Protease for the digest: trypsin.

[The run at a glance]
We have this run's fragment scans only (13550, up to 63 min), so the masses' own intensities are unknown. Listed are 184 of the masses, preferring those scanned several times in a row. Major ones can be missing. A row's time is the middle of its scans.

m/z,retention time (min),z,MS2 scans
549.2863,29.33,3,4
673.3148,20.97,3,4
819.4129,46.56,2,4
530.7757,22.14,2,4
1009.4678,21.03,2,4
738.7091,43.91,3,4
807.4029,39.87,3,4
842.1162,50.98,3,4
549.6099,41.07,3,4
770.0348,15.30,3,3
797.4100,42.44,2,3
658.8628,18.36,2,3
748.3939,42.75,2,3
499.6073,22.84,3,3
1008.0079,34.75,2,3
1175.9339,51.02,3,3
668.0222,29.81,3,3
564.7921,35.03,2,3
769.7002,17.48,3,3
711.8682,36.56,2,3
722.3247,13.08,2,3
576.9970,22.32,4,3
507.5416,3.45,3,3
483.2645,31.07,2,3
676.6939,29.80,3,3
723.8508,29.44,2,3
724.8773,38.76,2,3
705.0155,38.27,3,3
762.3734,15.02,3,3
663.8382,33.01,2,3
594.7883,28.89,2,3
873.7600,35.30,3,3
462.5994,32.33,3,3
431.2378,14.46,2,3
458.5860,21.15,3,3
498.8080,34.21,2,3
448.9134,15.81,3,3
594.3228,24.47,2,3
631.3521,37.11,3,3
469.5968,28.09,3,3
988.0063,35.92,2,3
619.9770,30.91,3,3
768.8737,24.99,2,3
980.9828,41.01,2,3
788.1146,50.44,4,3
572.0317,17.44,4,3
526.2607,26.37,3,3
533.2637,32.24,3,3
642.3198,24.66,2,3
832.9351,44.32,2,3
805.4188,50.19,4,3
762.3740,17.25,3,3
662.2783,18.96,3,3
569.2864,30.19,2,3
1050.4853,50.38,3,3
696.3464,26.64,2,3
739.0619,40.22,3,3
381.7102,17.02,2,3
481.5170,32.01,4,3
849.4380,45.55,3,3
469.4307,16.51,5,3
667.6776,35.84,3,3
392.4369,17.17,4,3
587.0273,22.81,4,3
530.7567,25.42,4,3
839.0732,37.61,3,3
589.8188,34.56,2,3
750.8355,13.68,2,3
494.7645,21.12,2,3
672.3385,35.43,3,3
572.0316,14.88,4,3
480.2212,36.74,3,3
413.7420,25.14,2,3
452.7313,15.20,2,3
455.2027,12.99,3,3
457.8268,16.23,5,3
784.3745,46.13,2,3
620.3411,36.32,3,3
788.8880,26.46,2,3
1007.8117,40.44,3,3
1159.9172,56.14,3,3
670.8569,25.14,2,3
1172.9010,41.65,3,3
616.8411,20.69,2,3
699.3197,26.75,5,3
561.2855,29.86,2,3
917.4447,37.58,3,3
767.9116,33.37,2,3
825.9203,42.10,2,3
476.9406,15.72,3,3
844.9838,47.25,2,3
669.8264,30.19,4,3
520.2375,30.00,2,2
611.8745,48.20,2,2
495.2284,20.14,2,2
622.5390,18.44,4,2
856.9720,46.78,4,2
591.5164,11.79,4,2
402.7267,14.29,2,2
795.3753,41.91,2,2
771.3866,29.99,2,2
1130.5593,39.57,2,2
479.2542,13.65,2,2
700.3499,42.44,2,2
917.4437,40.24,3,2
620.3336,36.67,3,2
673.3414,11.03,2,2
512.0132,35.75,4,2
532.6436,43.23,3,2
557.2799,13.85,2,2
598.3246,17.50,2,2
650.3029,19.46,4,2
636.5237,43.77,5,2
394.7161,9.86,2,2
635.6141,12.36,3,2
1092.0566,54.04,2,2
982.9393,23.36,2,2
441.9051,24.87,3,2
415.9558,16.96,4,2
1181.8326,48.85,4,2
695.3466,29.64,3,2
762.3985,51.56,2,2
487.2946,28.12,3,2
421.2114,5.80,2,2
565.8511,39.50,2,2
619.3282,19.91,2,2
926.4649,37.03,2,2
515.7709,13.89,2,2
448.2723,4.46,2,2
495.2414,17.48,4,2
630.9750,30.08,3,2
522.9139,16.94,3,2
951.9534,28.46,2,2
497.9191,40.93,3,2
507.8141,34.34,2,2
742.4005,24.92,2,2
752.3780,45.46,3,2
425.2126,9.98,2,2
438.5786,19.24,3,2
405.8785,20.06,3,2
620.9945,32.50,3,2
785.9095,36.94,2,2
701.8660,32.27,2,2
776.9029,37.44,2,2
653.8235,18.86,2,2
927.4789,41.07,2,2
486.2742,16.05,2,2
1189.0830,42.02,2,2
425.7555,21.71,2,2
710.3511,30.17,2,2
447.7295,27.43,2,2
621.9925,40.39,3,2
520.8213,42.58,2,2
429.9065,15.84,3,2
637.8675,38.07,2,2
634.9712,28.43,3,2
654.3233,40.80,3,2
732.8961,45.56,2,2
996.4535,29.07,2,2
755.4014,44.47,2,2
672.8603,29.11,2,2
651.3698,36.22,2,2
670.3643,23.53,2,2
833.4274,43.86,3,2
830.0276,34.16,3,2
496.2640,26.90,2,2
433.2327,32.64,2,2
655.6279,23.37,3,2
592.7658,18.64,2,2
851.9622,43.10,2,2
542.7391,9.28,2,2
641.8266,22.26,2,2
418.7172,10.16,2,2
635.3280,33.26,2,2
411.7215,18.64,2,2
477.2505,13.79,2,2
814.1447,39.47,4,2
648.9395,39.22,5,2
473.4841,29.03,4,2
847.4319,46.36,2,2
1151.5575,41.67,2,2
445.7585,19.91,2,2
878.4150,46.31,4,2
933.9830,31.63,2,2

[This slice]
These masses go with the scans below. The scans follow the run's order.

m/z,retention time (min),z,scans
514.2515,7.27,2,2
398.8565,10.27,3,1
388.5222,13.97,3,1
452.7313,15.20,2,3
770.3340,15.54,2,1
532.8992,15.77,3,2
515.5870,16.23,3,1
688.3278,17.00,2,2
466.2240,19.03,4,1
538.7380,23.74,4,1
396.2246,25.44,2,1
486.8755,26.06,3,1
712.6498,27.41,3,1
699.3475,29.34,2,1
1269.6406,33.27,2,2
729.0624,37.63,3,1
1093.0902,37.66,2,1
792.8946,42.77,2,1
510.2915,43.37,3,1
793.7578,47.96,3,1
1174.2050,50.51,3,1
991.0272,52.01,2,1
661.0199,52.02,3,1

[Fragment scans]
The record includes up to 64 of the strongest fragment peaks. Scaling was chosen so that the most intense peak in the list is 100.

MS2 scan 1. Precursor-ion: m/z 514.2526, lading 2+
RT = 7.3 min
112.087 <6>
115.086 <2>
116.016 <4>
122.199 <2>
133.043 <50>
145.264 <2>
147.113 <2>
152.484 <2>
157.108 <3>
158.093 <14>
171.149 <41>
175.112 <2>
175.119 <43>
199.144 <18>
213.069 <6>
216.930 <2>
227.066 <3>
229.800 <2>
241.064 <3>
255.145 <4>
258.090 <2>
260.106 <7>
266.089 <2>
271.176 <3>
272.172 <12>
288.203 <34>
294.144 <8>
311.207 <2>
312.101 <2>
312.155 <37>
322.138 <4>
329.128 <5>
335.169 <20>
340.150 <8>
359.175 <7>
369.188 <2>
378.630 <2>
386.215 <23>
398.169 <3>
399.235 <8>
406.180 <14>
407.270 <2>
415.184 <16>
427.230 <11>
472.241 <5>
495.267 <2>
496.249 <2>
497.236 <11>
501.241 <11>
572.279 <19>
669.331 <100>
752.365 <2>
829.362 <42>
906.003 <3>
Likeliest peptide: VVC(+57.02)PADNPR, confident, 99%
Peaks accounted for:
669.331 → y6
133.043 → imm C(cam)
175.119 → y1
829.362 → y7
171.149 → a2
386.215 → y3
335.169 → y6++
572.279 → y5
199.144 → b2
415.184 → y7++
158.093 → y1-NH3
406.180 → y7-H2O++
272.172 → y2
501.241 → y4
359.175 → b3
260.106 → int. VC(+57.02)
112.087 → imm R-NH3
329.128 → int. C(+57.02)PA
255.145 → y2-NH3
398.169 → int. PADN
157.108 → y1-H2O
258.090 → int. C(+57.02)P
369.188 → y3-NH3

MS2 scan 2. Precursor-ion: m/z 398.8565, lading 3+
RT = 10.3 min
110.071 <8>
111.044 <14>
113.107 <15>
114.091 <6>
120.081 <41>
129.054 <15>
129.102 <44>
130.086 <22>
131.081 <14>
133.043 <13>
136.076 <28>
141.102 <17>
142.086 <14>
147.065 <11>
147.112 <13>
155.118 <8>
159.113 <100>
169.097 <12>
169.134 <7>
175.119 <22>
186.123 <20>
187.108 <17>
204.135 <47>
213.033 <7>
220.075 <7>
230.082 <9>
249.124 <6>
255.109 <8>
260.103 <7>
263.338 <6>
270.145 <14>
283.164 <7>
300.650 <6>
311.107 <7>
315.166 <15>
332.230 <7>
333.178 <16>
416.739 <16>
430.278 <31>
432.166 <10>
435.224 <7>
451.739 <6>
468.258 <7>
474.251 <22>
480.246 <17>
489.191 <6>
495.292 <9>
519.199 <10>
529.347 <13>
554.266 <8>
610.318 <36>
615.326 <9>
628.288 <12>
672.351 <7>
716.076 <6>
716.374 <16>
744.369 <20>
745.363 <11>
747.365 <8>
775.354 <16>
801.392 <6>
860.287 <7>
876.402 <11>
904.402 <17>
Likeliest peptide: SC(+57.02)DRPVFE(+57.02)K, likely, 70% / none of these, unlikely, 30%
Peaks accounted for:
129.102 → y1-H2O
120.081 → imm F
474.251 → y7++
130.086 → y1-NH3
480.246 → y3
333.178 → y2
416.739 → y6++
315.166 → y2-H2O
147.112 → y1
133.043 → imm C(cam)
519.199 → b4
554.266 → y8++
220.075 → a2
260.103 → b4++

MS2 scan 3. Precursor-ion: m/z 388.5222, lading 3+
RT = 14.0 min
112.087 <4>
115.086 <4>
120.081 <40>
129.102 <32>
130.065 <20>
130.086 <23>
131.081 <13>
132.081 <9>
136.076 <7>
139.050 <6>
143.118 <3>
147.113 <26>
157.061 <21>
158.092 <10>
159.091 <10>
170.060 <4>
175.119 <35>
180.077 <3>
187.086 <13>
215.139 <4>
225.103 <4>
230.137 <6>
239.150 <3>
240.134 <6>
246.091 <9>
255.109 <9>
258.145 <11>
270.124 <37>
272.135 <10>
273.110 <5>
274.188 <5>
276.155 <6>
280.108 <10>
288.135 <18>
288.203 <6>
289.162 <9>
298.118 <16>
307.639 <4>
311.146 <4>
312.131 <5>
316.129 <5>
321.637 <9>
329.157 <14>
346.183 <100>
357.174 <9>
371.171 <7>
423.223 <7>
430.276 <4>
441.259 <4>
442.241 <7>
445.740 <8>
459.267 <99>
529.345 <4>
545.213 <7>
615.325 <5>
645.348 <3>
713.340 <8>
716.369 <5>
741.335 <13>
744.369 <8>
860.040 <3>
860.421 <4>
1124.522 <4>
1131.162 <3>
Likeliest peptide: (+26.02)-SC(+57.02)DRPVFEK, probable, 85% / none of these, unlikely, 15%
Peaks accounted for:
120.081 → imm F
129.102 → y1-H2O
147.113 → y1
130.086 → y1-NH3
741.335 → b6
258.145 → y2-H2O
246.091 → a2
321.637 → b5++
713.340 → a6
445.740 → y7++
545.213 → b4
371.171 → b6++
423.223 → y3
276.155 → y2
273.110 → b4++
112.087 → imm R-NH3

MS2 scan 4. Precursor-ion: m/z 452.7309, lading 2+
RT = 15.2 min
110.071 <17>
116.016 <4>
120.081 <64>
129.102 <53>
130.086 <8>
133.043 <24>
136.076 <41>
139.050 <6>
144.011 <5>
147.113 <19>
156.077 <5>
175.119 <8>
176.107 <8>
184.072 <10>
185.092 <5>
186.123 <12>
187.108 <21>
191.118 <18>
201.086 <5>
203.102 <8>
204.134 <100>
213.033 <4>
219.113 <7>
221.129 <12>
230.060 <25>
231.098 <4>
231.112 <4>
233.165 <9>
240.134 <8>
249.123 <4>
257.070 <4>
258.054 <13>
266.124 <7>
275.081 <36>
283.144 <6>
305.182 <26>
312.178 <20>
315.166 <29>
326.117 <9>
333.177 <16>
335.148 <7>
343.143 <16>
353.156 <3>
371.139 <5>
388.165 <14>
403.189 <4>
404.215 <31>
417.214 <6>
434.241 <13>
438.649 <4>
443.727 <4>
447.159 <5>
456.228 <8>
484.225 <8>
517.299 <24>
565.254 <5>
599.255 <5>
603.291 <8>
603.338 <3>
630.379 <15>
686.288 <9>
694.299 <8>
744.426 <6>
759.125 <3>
Likeliest peptide: C(+57.02)NLLAE(+57.02)K, possible, 55% / C(+57.02)NLLAEK(+57.02), unlikely, 20% / none of these, unlikely, 25%
The site of the modification is ambiguous.
Peaks accounted for, assuming the first:
129.102 → y1-H2O
275.081 → b2
404.215 → y3
315.166 → y2-H2O
517.299 → y4
133.043 → a1
147.113 → y1
333.177 → y2
630.379 → y5
388.165 → b3
258.054 → b2-NH3
130.086 → y1-NH3
484.225 → b4-NH3
744.426 → y6
371.139 → b3-NH3
257.070 → b2-H2O
443.727 → precursor-H2O++

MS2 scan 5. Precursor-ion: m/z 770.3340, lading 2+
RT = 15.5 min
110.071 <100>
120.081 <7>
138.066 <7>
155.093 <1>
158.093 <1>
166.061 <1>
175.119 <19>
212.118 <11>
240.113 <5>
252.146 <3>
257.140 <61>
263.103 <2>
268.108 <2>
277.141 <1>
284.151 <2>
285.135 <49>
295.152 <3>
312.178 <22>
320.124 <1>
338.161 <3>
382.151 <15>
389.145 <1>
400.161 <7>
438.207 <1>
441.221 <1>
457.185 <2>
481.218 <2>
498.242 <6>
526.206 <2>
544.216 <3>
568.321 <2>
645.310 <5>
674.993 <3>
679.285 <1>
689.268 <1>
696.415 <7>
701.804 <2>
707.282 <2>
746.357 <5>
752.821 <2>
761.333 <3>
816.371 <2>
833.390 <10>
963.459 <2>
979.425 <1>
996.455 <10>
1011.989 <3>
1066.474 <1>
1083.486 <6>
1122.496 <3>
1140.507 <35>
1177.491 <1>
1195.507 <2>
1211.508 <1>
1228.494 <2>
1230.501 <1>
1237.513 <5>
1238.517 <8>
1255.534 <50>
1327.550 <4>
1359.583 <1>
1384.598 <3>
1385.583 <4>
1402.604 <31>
Likeliest peptide: HFDGSYSTFGEHR, confident, 99%
Peaks accounted for:
110.071 → imm H
257.140 → a2
1255.534 → y11
285.135 → b2
1140.507 → y10
1402.604 → y12
312.178 → y2
175.119 → y1
382.151 → b3-H2O
833.390 → y7
996.455 → y8
1238.517 → y11-NH3
120.081 → imm F
400.161 → b3
498.242 → y4
1083.486 → y9
746.357 → y6
1237.513 → y11-H2O
645.310 → y5
1385.583 → y12-NH3
1122.496 → y10-H2O
295.152 → y2-NH3
761.333 → precursor-H2O++
544.216 → b5
1384.598 → y12-H2O
457.185 → b4
526.206 → b5-H2O
707.282 → b6
481.218 → y4-NH3
1228.494 → b11
701.804 → y12++
816.371 → y7-NH3
263.103 → int. FD
320.124 → int. FDG
158.093 → y1-NH3
679.285 → a6
689.268 → b6-H2O
979.425 → y8-NH3
441.221 → y3

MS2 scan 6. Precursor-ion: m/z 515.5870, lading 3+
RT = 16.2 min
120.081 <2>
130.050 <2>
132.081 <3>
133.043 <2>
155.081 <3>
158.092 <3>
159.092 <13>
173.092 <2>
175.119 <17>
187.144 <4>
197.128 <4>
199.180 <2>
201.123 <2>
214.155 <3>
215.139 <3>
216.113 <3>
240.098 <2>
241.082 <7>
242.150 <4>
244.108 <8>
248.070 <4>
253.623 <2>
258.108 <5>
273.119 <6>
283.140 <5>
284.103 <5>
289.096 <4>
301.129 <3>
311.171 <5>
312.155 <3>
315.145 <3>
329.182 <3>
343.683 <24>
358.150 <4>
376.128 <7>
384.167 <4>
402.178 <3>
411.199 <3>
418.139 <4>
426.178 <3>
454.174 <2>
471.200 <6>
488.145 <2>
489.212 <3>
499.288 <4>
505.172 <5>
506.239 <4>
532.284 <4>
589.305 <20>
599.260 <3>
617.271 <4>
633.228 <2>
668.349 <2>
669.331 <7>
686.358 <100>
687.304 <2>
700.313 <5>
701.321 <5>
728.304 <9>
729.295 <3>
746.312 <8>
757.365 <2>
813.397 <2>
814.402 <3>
Likeliest peptide: QISC(+57.02)QEIPGQQTR, confident, 99%
Peaks accounted for:
686.358 → y6
343.683 → y6++
589.305 → y5
175.119 → y1
728.304 → b6-H2O
746.312 → b6
669.331 → y6-NH3
376.128 → int. SC(+57.02)Q
471.200 → b4-H2O
311.171 → b3-H2O
283.140 → int. PGQ
258.108 → int. QE
505.172 → int. SC(+57.02)QE
418.139 → int. C(+57.02)QE
532.284 → y4
617.271 → b5
242.150 → b2
248.070 → int. SC(+57.02)
289.096 → int. C(+57.02)Q
489.212 → b4
312.155 → b3-NH3
329.182 → b3
214.155 → a2
158.092 → y1-NH3
599.260 → b5-H2O
411.199 → int. PGQQ
155.081 → int. PG
240.098 → int. QE-H2O
201.123 → int. IS
133.043 → imm C(cam)
668.349 → y6-H2O

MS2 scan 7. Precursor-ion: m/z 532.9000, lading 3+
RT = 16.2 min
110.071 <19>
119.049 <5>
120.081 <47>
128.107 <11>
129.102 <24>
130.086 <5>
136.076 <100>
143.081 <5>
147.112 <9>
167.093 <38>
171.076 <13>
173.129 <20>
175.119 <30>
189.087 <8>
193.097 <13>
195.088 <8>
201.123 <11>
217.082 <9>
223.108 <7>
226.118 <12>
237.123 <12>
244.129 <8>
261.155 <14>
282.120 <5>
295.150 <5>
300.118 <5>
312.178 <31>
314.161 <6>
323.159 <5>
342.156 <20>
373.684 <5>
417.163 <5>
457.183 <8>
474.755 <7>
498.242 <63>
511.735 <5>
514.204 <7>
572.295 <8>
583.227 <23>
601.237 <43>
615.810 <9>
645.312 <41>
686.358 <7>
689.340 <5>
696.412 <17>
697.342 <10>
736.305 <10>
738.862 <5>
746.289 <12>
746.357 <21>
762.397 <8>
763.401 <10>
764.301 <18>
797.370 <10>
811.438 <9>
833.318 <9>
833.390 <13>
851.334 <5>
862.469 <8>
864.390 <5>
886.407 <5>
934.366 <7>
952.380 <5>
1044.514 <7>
Compared with scan 5, this peptide measures about 57.02 Da heavier. Recurring here: scan 5's y1, y2, y4, y5, y6 and y7. Moved by the same mass: scan 5's b2 to 342.156, b3 to 457.183, b4 to 514.204, b5 to 601.237, b6 to 764.301.
Likeliest peptide: H(+57.02)FDGSYSTFGEHR, likely, 65% / (+57.02)-HFDGSYSTFGEHR, unlikely, 20%
The site of the modification is ambiguous.
Peaks accounted for, assuming the first:
136.076 → imm Y
498.242 → y4
120.081 → imm F
601.237 → b5
645.312 → y5
167.093 → a1
312.178 → y2
175.119 → y1
583.227 → b5-H2O
746.357 → y6
342.156 → b2
110.071 → imm H
764.301 → b6
833.390 → y7
171.076 → int. ST-H2O
746.289 → b6-H2O
736.305 → a6
833.318 → b7-H2O
457.183 → b3
189.087 → int. ST
934.366 → b8-H2O
514.204 → b4
314.161 → a2
295.150 → y2-NH3
417.163 → b7-H2O++
851.334 → b7
373.684 → y6++
952.380 → b8
323.159 → y5++

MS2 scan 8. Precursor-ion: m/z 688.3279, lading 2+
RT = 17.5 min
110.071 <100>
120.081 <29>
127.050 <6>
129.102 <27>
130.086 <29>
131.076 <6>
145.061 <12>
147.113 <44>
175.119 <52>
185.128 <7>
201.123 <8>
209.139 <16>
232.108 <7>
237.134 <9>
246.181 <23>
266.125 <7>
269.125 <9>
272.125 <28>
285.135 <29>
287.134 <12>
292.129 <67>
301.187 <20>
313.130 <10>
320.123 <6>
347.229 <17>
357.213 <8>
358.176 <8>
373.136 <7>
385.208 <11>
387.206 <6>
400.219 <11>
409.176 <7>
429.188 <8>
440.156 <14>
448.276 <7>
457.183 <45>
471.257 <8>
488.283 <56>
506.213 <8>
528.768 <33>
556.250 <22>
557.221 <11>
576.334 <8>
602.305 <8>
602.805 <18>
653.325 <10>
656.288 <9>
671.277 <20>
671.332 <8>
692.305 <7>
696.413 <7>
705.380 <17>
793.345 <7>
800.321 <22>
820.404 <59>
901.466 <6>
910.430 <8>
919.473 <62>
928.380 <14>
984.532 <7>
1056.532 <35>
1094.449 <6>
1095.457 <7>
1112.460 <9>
Likeliest peptide: (+57.02)-DFHVDEQTTVK, likely, 65% / D(+57.02)FHVDEQTTVK, unlikely, 25%
The site of the modification is ambiguous.
Peaks accounted for, assuming the first:
110.071 → imm H
292.129 → a2
919.473 → y8
820.404 → y7
457.183 → b3
147.113 → y1
1056.532 → y9
528.768 → y9++
285.135 → int. FH
120.081 → imm F
130.086 → y1-NH3
129.102 → y1-H2O
246.181 → y2
556.250 → b4
800.321 → b6
671.277 → b5
705.380 → y6
347.229 → y3
209.139 → int. HV-CO
928.380 → b7
145.061 → a1
237.134 → int. HV
1112.460 → b9-H2O
576.334 → y5
201.123 → int. TV
429.188 → a3
506.213 → b8-H2O++
602.305 → y10++
373.136 → int. DEQ
448.276 → y4
901.466 → y8-H2O
320.123 → b2

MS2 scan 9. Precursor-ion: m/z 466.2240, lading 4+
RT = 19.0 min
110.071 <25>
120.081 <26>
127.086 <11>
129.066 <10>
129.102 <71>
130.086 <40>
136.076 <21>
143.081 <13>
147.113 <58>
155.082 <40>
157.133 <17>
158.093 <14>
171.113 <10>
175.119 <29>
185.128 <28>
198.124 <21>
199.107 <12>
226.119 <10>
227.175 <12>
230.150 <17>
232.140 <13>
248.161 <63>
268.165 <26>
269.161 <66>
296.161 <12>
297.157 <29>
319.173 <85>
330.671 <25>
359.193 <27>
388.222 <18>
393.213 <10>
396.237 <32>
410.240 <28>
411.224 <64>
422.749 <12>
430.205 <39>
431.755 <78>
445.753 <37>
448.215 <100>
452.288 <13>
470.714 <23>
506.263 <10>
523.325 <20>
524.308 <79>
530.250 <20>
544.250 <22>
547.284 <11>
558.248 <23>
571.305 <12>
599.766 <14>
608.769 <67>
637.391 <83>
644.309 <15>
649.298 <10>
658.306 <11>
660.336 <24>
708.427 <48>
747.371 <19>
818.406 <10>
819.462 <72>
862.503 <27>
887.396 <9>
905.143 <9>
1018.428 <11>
Likeliest peptide: TPMKDETHFEVVESGR, confident, 99%
Peaks accounted for:
448.215 → y4
319.173 → y3
608.769 → b10++
430.205 → y4-H2O
175.119 → y1
120.081 → imm F
110.071 → imm H
470.714 → b8++
544.250 → b9++
599.766 → b10-H2O++
158.093 → y1-NH3
232.140 → y2
199.107 → b2
658.306 → b11++
547.284 → y5
171.113 → a2
649.298 → b11-H2O++
Likely co-fragmented peptide: LASPGFPDK/2 at m/z 466.25, with y1 147.113, b2 185.128, y3 359.193, y4 506.263, y6 660.336, y7 747.371, y8 818.406

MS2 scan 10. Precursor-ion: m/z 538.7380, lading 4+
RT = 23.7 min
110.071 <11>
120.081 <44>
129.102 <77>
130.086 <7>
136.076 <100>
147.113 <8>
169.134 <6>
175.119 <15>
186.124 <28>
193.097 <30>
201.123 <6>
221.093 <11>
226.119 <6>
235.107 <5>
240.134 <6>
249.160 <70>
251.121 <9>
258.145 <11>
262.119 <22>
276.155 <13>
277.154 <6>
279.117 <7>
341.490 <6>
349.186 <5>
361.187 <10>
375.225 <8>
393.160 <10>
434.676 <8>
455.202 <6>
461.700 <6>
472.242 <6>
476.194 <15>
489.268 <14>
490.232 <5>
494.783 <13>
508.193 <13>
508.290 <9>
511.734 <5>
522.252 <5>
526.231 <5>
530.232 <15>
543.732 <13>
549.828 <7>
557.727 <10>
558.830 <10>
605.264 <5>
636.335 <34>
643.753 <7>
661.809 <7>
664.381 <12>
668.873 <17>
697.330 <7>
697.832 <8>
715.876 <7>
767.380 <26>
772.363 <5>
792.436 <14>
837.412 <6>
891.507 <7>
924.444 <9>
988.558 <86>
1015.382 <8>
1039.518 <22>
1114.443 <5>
Likeliest peptide: DDKHEQDM(+15.99)VN(+0.98)GVMFNVEK, probable, 90%
Peaks accounted for:
129.102 → y1-H2O
120.081 → imm F
636.335 → y5
767.380 → y6
489.268 → y4
276.155 → y2
508.193 → b8++
258.145 → y2-H2O
110.071 → imm H
393.160 → int. MFN
557.727 → b9++
361.187 → int. FNV
434.676 → b7++
1015.382 → b8
375.225 → y3
147.113 → y1
643.753 → b11++
130.086 → y1-NH3
472.242 → y4-NH3
1114.443 → b9
490.232 → int. FNVE

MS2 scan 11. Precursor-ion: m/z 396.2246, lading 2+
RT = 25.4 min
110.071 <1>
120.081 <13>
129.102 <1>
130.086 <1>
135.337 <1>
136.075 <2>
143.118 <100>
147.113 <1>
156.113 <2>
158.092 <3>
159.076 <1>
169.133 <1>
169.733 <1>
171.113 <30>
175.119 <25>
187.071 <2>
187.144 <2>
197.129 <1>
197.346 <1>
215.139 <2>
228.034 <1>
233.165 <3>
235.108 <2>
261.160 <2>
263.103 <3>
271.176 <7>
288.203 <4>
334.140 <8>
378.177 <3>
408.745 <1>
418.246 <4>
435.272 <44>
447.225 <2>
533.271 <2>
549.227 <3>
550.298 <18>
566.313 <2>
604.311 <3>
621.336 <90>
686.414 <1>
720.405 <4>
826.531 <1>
Likeliest peptide: AVADFLR, probable, 95%
Peaks accounted for:
143.118 → a2
621.336 → y5
435.272 → y3
171.113 → b2
175.119 → y1
550.298 → y4
120.081 → imm F
334.140 → int. ADF
271.176 → y2-NH3
418.246 → y3-NH3
288.203 → y2
720.405 → y6
158.092 → y1-NH3
263.103 → int. DF
233.165 → int. FL-CO
604.311 → y5-NH3
447.225 → int. ADFL
261.160 → int. FL
187.071 → int. AD
235.108 → int. DF-CO
533.271 → y4-NH3
159.076 → int. AD-CO

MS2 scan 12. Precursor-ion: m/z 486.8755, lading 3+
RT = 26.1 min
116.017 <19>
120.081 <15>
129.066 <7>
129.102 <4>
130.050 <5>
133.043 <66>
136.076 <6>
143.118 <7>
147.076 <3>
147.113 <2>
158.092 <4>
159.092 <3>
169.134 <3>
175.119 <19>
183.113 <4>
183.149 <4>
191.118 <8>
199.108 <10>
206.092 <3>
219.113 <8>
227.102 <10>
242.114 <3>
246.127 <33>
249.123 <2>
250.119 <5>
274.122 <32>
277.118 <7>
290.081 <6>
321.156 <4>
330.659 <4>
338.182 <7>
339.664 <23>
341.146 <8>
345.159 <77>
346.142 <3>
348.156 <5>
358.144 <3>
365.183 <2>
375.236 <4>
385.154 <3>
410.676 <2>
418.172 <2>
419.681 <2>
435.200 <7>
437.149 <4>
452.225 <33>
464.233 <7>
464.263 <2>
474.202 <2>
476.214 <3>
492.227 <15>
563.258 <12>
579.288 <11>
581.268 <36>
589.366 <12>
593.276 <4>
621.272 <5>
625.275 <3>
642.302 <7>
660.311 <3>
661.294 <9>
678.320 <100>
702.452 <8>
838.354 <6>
Likeliest peptide: C(+57.02)LAFEC(+57.02)PENYR, confident, 99%
Peaks accounted for:
678.320 → y5
345.159 → b3
133.043 → a1
581.268 → y4
452.225 → y3
246.127 → a2
274.122 → b2
339.664 → y5++
175.119 → y1
492.227 → b4
120.081 → imm F
563.258 → y4-H2O
227.102 → int. PE
199.108 → int. PE-CO
661.294 → y5-NH3
191.118 → int. AF-CO
341.146 → int. PEN
219.113 → int. AF
435.200 → y3-NH3
277.118 → int. FE
338.182 → y2
464.233 → a4
136.076 → imm Y
290.081 → int. EC(+57.02)
838.354 → y6
621.272 → b5
348.156 → int. AFE
437.149 → int. FEC(+57.02)
330.659 → y5-H2O++
158.092 → y1-NH3
321.156 → y2-NH3
593.276 → a5
660.311 → y5-H2O
249.123 → int. FE-CO
419.681 → y6++
410.676 → y6-H2O++

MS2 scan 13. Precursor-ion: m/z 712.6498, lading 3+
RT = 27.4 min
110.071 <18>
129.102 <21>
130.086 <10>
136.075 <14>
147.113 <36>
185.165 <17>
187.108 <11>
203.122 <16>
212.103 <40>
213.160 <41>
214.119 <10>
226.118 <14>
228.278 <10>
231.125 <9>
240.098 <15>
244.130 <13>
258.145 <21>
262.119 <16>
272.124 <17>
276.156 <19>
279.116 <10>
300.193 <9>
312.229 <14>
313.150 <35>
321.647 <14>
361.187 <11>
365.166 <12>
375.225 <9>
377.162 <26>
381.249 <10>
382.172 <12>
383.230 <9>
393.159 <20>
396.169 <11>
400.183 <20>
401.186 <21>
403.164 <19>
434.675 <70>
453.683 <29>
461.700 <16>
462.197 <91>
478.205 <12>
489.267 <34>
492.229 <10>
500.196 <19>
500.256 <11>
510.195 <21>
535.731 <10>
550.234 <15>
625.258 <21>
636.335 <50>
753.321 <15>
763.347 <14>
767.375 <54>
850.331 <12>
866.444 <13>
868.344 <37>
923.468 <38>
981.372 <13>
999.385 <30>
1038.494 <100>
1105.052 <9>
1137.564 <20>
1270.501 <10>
Relative to scan 10, this peptide measures about 16.00 Da lighter. The peaks in common include that scan's b7++, y1, y2, y3, y4, y5 and y6. Shifted by that mass, divided by the ion's charge: that scan's b8 to 999.385, b8++ to 500.196.
Likeliest peptide: DDKHEQDMVN(+0.98)GVMFNVEK, confident, 99%
Peaks accounted for:
1038.494 → y9
434.675 → b7++
767.375 → y6
636.335 → y5
923.468 → y8
868.344 → b7
147.113 → y1
489.267 → y4
999.385 → b8
377.162 → b6++
510.195 → int. HEQD
129.102 → y1-H2O
258.145 → y2-H2O
625.258 → b5
1137.564 → y10
393.159 → int. MFN
500.196 → b8++
403.164 → int. MVN(+0.98)G
276.156 → y2
110.071 → imm H
272.124 → int. VN(+0.98)G
262.119 → int. FN
240.098 → b4-NH3++
753.321 → b6
981.372 → b8-H2O
244.130 → int. DK
866.444 → y7
478.205 → b4-H2O
850.331 → b7-H2O
361.187 → int. FNV
279.116 → int. MF
214.119 → int. NV
1270.501 → b11
492.229 → int. VMFN
130.086 → y1-NH3
375.225 → y3

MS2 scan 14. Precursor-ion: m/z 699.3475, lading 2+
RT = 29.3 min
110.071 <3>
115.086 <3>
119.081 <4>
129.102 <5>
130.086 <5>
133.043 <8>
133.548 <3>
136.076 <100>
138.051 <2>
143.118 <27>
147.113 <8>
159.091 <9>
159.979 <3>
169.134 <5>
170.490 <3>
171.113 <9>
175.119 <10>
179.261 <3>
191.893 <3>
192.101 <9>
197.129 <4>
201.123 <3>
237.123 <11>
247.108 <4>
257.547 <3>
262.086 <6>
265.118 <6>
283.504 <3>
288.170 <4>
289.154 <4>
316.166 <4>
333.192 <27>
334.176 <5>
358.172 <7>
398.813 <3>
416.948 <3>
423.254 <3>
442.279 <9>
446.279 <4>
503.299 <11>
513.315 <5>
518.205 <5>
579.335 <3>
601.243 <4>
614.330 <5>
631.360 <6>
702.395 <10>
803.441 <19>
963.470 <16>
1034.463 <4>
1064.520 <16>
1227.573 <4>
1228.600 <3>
Likeliest peptide: GLYTC(+57.02)TAQGIWK, confident, 99%
Peaks accounted for:
136.076 → imm Y
143.118 → a2
333.192 → y2
803.441 → y7
963.470 → y8
1064.520 → y9
237.123 → int. YT-CO
503.299 → y4
702.395 → y6
159.091 → imm W
171.113 → b2
133.043 → imm C(cam)
147.113 → y1
358.172 → int. TAQG
631.360 → y5
265.118 → int. YT
262.086 → int. TC(+57.02)
334.176 → b3
129.102 → y1-H2O
130.086 → y1-NH3
614.330 → y5-NH3
316.166 → b3-H2O
1227.573 → y10
446.279 → y3
247.108 → int. YT-H2O

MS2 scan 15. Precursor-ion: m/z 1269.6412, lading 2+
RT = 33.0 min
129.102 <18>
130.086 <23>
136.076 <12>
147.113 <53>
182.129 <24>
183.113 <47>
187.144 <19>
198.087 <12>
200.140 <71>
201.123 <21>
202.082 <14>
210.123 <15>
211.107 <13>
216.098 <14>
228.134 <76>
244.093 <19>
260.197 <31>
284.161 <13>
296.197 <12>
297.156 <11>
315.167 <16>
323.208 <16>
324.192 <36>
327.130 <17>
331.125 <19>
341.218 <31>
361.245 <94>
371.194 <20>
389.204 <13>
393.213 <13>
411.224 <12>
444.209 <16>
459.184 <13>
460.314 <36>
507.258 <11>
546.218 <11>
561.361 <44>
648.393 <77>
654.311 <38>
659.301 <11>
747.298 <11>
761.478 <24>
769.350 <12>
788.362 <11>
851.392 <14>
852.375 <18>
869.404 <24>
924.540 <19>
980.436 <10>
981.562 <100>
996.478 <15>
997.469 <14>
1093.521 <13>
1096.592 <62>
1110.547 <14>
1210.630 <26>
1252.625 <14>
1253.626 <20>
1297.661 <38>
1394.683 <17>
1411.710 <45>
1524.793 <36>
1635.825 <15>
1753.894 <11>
Likeliest peptide: QVLSNENTQLNSNN(+0.98)GYLSTVTIK, confident, 98%
Peaks accounted for:
981.562 → y9
361.245 → y3
648.393 → y6
228.134 → b2
200.140 → a2
1096.592 → y10
147.113 → y1
183.113 → int. LS-H2O
1411.710 → y13
561.361 → y5
654.311 → b6-NH3
1297.661 → y12
1524.793 → y14
460.314 → y4
324.192 → b3-NH3
341.218 → b3
260.197 → y2
1210.630 → y11
761.478 → y7
869.404 → b8-NH3
130.086 → y1-NH3
201.123 → int. LS
924.540 → y8
331.125 → int. SNE
244.093 → int. NE
129.102 → y1-H2O
1394.683 → y13-NH3
444.209 → int. LSNE
323.208 → b3-H2O
315.167 → int. LSN
210.123 → b2-H2O
1635.825 → y15-NH3
996.478 → b9-H2O
202.082 → int. SN
216.098 → int. NT
1110.547 → b10-NH3
459.184 → int. NENT
389.204 → int. STVT
211.107 → b2-NH3
411.224 → b4-NH3
198.087 → int. NT-H2O
136.076 → imm Y
297.156 → int. LSN-H2O
1753.894 → y16

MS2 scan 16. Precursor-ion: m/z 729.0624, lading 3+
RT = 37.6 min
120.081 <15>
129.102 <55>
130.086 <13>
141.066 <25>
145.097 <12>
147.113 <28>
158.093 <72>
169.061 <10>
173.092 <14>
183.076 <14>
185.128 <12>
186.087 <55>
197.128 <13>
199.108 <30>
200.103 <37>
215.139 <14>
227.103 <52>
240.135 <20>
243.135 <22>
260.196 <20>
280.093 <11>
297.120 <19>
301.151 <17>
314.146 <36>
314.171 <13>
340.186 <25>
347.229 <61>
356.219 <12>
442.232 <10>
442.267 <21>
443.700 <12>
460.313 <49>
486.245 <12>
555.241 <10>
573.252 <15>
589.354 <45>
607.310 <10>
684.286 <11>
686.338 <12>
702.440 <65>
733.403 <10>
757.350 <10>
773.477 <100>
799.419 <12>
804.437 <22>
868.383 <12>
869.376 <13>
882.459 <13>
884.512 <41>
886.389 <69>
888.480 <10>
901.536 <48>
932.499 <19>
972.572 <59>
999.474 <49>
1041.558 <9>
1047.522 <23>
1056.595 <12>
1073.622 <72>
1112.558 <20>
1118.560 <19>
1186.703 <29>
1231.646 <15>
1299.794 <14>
Likeliest peptide: NAQGEEKEILTAQALELSLK, confident, 99%
Peaks accounted for:
773.477 → y7
1073.622 → y10
158.093 → a2
886.389 → b8
702.440 → y6
347.229 → y3
972.572 → y9
186.087 → b2
129.102 → y1-H2O
999.474 → b9
460.313 → y4
901.536 → y8
589.354 → y5
884.512 → y8-NH3
200.103 → int. AQ
314.146 → b3
1186.703 → y11
147.113 → y1
243.135 → int. EI
442.267 → y8-H2O++
1112.558 → b10
260.196 → y2
297.120 → b3-NH3
301.151 → int. TAQ
1299.794 → y12
173.092 → int. TA
215.139 → int. LT
314.171 → int. ALE
197.128 → int. LT-H2O
130.086 → y1-NH3
356.219 → int. EIL
145.097 → int. TA-CO
185.128 → int. AL
443.700 → b8++
868.383 → b8-H2O
1056.595 → y10-NH3
169.061 → b2-NH3
607.310 → b11++
757.350 → b7
442.232 → int. QALE

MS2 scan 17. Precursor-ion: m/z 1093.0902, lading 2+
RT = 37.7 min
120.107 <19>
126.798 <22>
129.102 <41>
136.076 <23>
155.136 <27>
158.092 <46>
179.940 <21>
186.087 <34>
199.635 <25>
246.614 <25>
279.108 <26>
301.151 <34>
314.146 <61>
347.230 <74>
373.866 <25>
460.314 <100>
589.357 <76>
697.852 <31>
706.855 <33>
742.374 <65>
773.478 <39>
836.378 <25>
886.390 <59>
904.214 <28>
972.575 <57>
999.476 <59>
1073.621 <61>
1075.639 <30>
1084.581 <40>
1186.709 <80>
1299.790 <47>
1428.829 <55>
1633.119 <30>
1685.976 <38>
Same neutral mass as scan 16, in a different charge state and at about the same time. Shared peaks include that scan's y3, y4, y5, y7, y9, y10, y11 and y12.
Likeliest peptide: NAQGEEKEILTAQALELSLK, confident, 99%
Peaks accounted for:
460.314 → y4
1186.709 → y11
589.357 → y5
347.230 → y3
742.374 → b14++
314.146 → b3
1073.621 → y10
999.476 → b9
886.390 → b8
972.575 → y9
1428.829 → y13
1299.790 → y12
158.092 → a2
129.102 → y1-H2O
1084.581 → precursor-NH3++
773.478 → y7
1685.976 → y15
186.087 → b2
301.151 → int. TAQ
706.855 → b13++
697.852 → b13-H2O++

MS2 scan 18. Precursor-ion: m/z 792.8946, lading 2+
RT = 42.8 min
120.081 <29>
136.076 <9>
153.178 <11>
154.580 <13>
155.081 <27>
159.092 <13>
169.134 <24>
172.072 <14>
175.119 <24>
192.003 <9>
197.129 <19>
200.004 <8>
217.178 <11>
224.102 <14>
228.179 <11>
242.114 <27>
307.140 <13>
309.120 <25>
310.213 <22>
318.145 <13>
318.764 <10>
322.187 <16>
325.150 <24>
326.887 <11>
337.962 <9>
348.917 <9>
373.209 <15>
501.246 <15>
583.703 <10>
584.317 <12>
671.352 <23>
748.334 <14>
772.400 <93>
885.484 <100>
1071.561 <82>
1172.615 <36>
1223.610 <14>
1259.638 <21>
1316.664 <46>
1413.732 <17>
Likeliest peptide: GNPGSTWLTSYVFR, confident, 99%
Peaks accounted for:
885.484 → y7
772.400 → y6
1071.561 → y8
1316.664 → y11
1172.615 → y9
120.081 → imm F
242.114 → int. PGS
155.081 → int. PG
309.120 → b4-NH3
175.119 → y1
671.352 → y5
1259.638 → y10
322.187 → y2
224.102 → int. PGS-H2O
172.072 → b2
159.092 → imm W
584.317 → y4
136.076 → imm Y

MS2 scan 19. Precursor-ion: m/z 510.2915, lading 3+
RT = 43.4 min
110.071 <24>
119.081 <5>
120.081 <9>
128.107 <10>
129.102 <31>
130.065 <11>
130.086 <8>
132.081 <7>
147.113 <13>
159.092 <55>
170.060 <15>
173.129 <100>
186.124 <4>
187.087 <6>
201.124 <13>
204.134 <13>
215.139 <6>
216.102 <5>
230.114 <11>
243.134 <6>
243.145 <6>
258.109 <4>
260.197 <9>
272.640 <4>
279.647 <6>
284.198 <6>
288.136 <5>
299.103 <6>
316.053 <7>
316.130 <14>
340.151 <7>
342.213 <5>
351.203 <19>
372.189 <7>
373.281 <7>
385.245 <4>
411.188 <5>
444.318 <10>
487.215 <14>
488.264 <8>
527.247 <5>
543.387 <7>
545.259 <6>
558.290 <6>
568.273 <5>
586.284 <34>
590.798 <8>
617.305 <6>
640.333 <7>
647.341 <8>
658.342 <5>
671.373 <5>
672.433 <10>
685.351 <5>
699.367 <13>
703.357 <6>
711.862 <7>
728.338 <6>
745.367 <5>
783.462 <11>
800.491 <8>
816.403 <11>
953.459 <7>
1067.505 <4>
Likeliest peptide: TQLDSLAQEVALLK, confident, 99%
Peaks accounted for:
129.102 → y1-H2O
147.113 → y1
783.462 → y7-NH3
230.114 → b2
444.318 → y4
672.433 → y6
260.197 → y2
800.491 → y7
130.086 → y1-NH3
640.333 → b6-H2O
543.387 → y5
373.281 → y3
545.259 → b5
527.247 → b5-H2O
658.342 → b6

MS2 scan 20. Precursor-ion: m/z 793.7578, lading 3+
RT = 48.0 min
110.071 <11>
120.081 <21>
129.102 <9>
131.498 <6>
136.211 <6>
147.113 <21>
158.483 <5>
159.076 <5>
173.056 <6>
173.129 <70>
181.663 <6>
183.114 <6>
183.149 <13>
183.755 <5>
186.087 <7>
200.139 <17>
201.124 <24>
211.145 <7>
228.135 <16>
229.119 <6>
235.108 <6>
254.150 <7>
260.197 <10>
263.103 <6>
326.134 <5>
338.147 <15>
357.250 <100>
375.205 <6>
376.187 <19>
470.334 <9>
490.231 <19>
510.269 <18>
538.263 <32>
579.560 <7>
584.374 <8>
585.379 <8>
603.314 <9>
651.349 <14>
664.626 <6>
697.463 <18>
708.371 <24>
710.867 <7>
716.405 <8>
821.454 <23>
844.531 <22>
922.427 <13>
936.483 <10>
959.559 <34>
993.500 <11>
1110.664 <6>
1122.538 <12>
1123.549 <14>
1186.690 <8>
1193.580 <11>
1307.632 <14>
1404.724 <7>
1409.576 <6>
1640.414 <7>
Likeliest peptide: SIEAHIGIN(+0.98)GEANLDFLNIPLK, confident, 99%
Peaks accounted for:
357.250 → y3
173.129 → a2
959.559 → y8
538.263 → b5
708.371 → b7
201.124 → b2
821.454 → b8
844.531 → y7
120.081 → imm F
147.113 → y1
490.231 → int. NLDF
376.187 → int. LDF
510.269 → a5
697.463 → y6
200.139 → int. NL-CO
228.135 → int. NL
338.147 → int. EAH
1123.549 → b11 isotope
651.349 → b6
1307.632 → b13
183.149 → int. IP-CO
1122.538 → b11
1193.580 → b12
110.071 → imm H
993.500 → b10
260.197 → y2
936.483 → b9
129.102 → y1-H2O
470.334 → y4
1186.690 → y10
584.374 → y5
211.145 → int. IP
710.867 → b14++
186.087 → int. AN
263.103 → int. DF
229.119 → int. IN(+0.98)
375.205 → int. FLN
183.114 → b2-H2O
173.056 → int. N(+0.98)G
235.108 → int. DF-CO

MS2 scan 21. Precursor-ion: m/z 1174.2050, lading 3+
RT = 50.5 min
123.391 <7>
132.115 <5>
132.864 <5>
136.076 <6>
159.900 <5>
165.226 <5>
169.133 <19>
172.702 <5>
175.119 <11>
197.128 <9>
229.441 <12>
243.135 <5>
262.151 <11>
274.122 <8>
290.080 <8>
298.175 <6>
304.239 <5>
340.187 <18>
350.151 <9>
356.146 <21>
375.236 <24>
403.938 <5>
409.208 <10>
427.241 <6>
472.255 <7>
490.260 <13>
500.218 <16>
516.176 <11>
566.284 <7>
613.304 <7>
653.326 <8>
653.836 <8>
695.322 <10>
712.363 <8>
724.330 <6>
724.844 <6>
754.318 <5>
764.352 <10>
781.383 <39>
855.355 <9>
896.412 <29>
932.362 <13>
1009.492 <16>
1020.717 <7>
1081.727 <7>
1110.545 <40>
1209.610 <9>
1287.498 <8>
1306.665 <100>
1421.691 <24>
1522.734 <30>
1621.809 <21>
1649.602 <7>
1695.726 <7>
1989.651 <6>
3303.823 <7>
Likeliest peptide: WYTSYAC(+57.02)PEEPLEC(+57.02)IVTDPVTLDQYDLSR, confident, 99%
Peaks accounted for:
1306.665 → y11
1110.545 → y9
781.383 → y6
1522.734 → y13
896.412 → y7
375.236 → y3
1421.691 → y12
356.146 → int. PEE
1621.809 → y14
169.133 → int. PV-CO
340.187 → int. EPL
1009.492 → y8
500.218 → int. PLEC(+57.02)
490.260 → y4
932.362 → b7
175.119 → y1
262.151 → y2
516.176 → int. C(+57.02)PEE
764.352 → y6-NH3
695.322 → int. PEEPLE
350.151 → b2
197.128 → int. PV
1209.610 → y10
653.326 → y5
274.122 → int. C(+57.02)I
1287.498 → b10
290.080 → int. EC(+57.02)
653.836 → y11++
566.284 → int. PEEPL
613.304 → int. PLEC(+57.02)I
472.255 → y4-H2O
298.175 → int. PVT
136.076 → imm Y
754.318 → b6-H2O
243.135 → int. LE

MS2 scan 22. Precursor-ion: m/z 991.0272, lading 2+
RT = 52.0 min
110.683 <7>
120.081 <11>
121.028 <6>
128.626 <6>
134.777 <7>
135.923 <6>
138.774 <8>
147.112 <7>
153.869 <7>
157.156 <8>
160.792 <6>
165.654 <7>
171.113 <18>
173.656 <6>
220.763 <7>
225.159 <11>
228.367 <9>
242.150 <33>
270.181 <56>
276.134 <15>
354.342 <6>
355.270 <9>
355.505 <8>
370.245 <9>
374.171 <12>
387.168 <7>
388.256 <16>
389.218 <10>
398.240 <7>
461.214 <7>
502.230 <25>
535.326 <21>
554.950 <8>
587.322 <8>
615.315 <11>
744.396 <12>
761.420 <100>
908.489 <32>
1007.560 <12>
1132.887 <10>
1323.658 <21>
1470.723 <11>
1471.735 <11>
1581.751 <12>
Likeliest peptide: IGVLQFSNDVFPEFQLK, confident, 99%
Peaks accounted for:
761.420 → y6
270.181 → b3
242.150 → int. LQ
908.489 → y7
502.230 → int. PEFQ
1323.658 → y11
535.326 → y4
171.113 → b2
388.256 → y3
276.134 → int. QF
374.171 → int. FPE
1581.751 → y13-NH3
1007.560 → y8
744.396 → y6-NH3
1471.735 → y12 isotope
1470.723 → y12
120.081 → imm F
615.315 → int. PEFQL
389.218 → int. LQF
370.245 → y3-H2O
398.240 → int. GVLQ
147.112 → y1

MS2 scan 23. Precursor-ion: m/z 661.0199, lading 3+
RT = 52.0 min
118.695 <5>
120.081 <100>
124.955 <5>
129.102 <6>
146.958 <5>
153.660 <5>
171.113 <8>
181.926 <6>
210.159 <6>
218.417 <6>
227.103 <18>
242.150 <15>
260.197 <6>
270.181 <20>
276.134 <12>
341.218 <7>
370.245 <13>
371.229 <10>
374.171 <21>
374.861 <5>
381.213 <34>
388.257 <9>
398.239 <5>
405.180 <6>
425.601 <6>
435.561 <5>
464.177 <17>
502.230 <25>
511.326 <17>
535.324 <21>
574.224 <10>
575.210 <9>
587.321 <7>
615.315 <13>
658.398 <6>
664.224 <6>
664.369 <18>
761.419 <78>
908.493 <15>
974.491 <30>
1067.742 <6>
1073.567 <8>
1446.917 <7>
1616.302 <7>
The same neutral mass as scan 22, at another charge and at about the same time. The peaks in common include that scan's b2, b3, y3, y4, y6 and y7.
Likeliest peptide: IGVLQFSNDVFPEFQLK, confident, 99%
Peaks accounted for:
120.081 → imm F
761.419 → y6
381.213 → y6++
974.491 → b9
502.230 → int. PEFQ
374.171 → int. FPE
535.324 → y4
270.181 → b3
664.369 → y5
227.103 → int. PE
511.326 → b5
464.177 → int. FSND
908.493 → y7
242.150 → int. LQ
615.315 → int. PEFQL
370.245 → y3-H2O
276.134 → int. QF
371.229 → y3-NH3
388.257 → y3
171.113 → b2
1073.567 → b10
341.218 → int. VLQ
658.398 → b6
405.180 → int. EFQ
260.197 → y2
129.102 → y1-H2O
398.239 → int. GVLQ

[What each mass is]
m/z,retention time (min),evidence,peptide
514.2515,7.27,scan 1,VVC(+57.02)PADNPR
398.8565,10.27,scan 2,SC(+57.02)DRPVFE(+57.02)K (uncertain)
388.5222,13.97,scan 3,(+26.02)-SC(+57.02)DRPVFEK
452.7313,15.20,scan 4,C(+57.02)NLLAE(+57.02)K (uncertain)
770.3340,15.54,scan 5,HFDGSYSTFGEHR
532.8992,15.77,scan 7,H(+57.02)FDGSYSTFGEHR (site uncertain)
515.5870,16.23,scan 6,QISC(+57.02)QEIPGQQTR
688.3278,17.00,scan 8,(+57.02)-DFHVDEQTTVK (site uncertain)
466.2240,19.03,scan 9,TPMKDETHFEVVESGR
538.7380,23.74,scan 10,DDKHEQDM(+15.99)VN(+0.98)GVMFNVEK
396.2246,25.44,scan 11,AVADFLR
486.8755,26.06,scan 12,C(+57.02)LAFEC(+57.02)PENYR
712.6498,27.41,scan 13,DDKHEQDMVN(+0.98)GVMFNVEK
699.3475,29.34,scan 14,GLYTC(+57.02)TAQGIWK
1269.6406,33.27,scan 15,QVLSNENTQLNSNN(+0.98)GYLSTVTIK
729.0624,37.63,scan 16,NAQGEEKEILTAQALELSLK
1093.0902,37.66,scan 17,NAQGEEKEILTAQALELSLK
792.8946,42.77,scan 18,GNPGSTWLTSYVFR
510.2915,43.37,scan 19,TQLDSLAQEVALLK
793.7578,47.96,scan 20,SIEAHIGIN(+0.98)GEANLDFLNIPLK
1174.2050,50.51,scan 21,WYTSYAC(+57.02)PEEPLEC(+57.02)IVTDPVTLDQYDLSR
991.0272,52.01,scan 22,IGVLQFSNDVFPEFQLK
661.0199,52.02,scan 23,IGVLQFSNDVFPEFQLK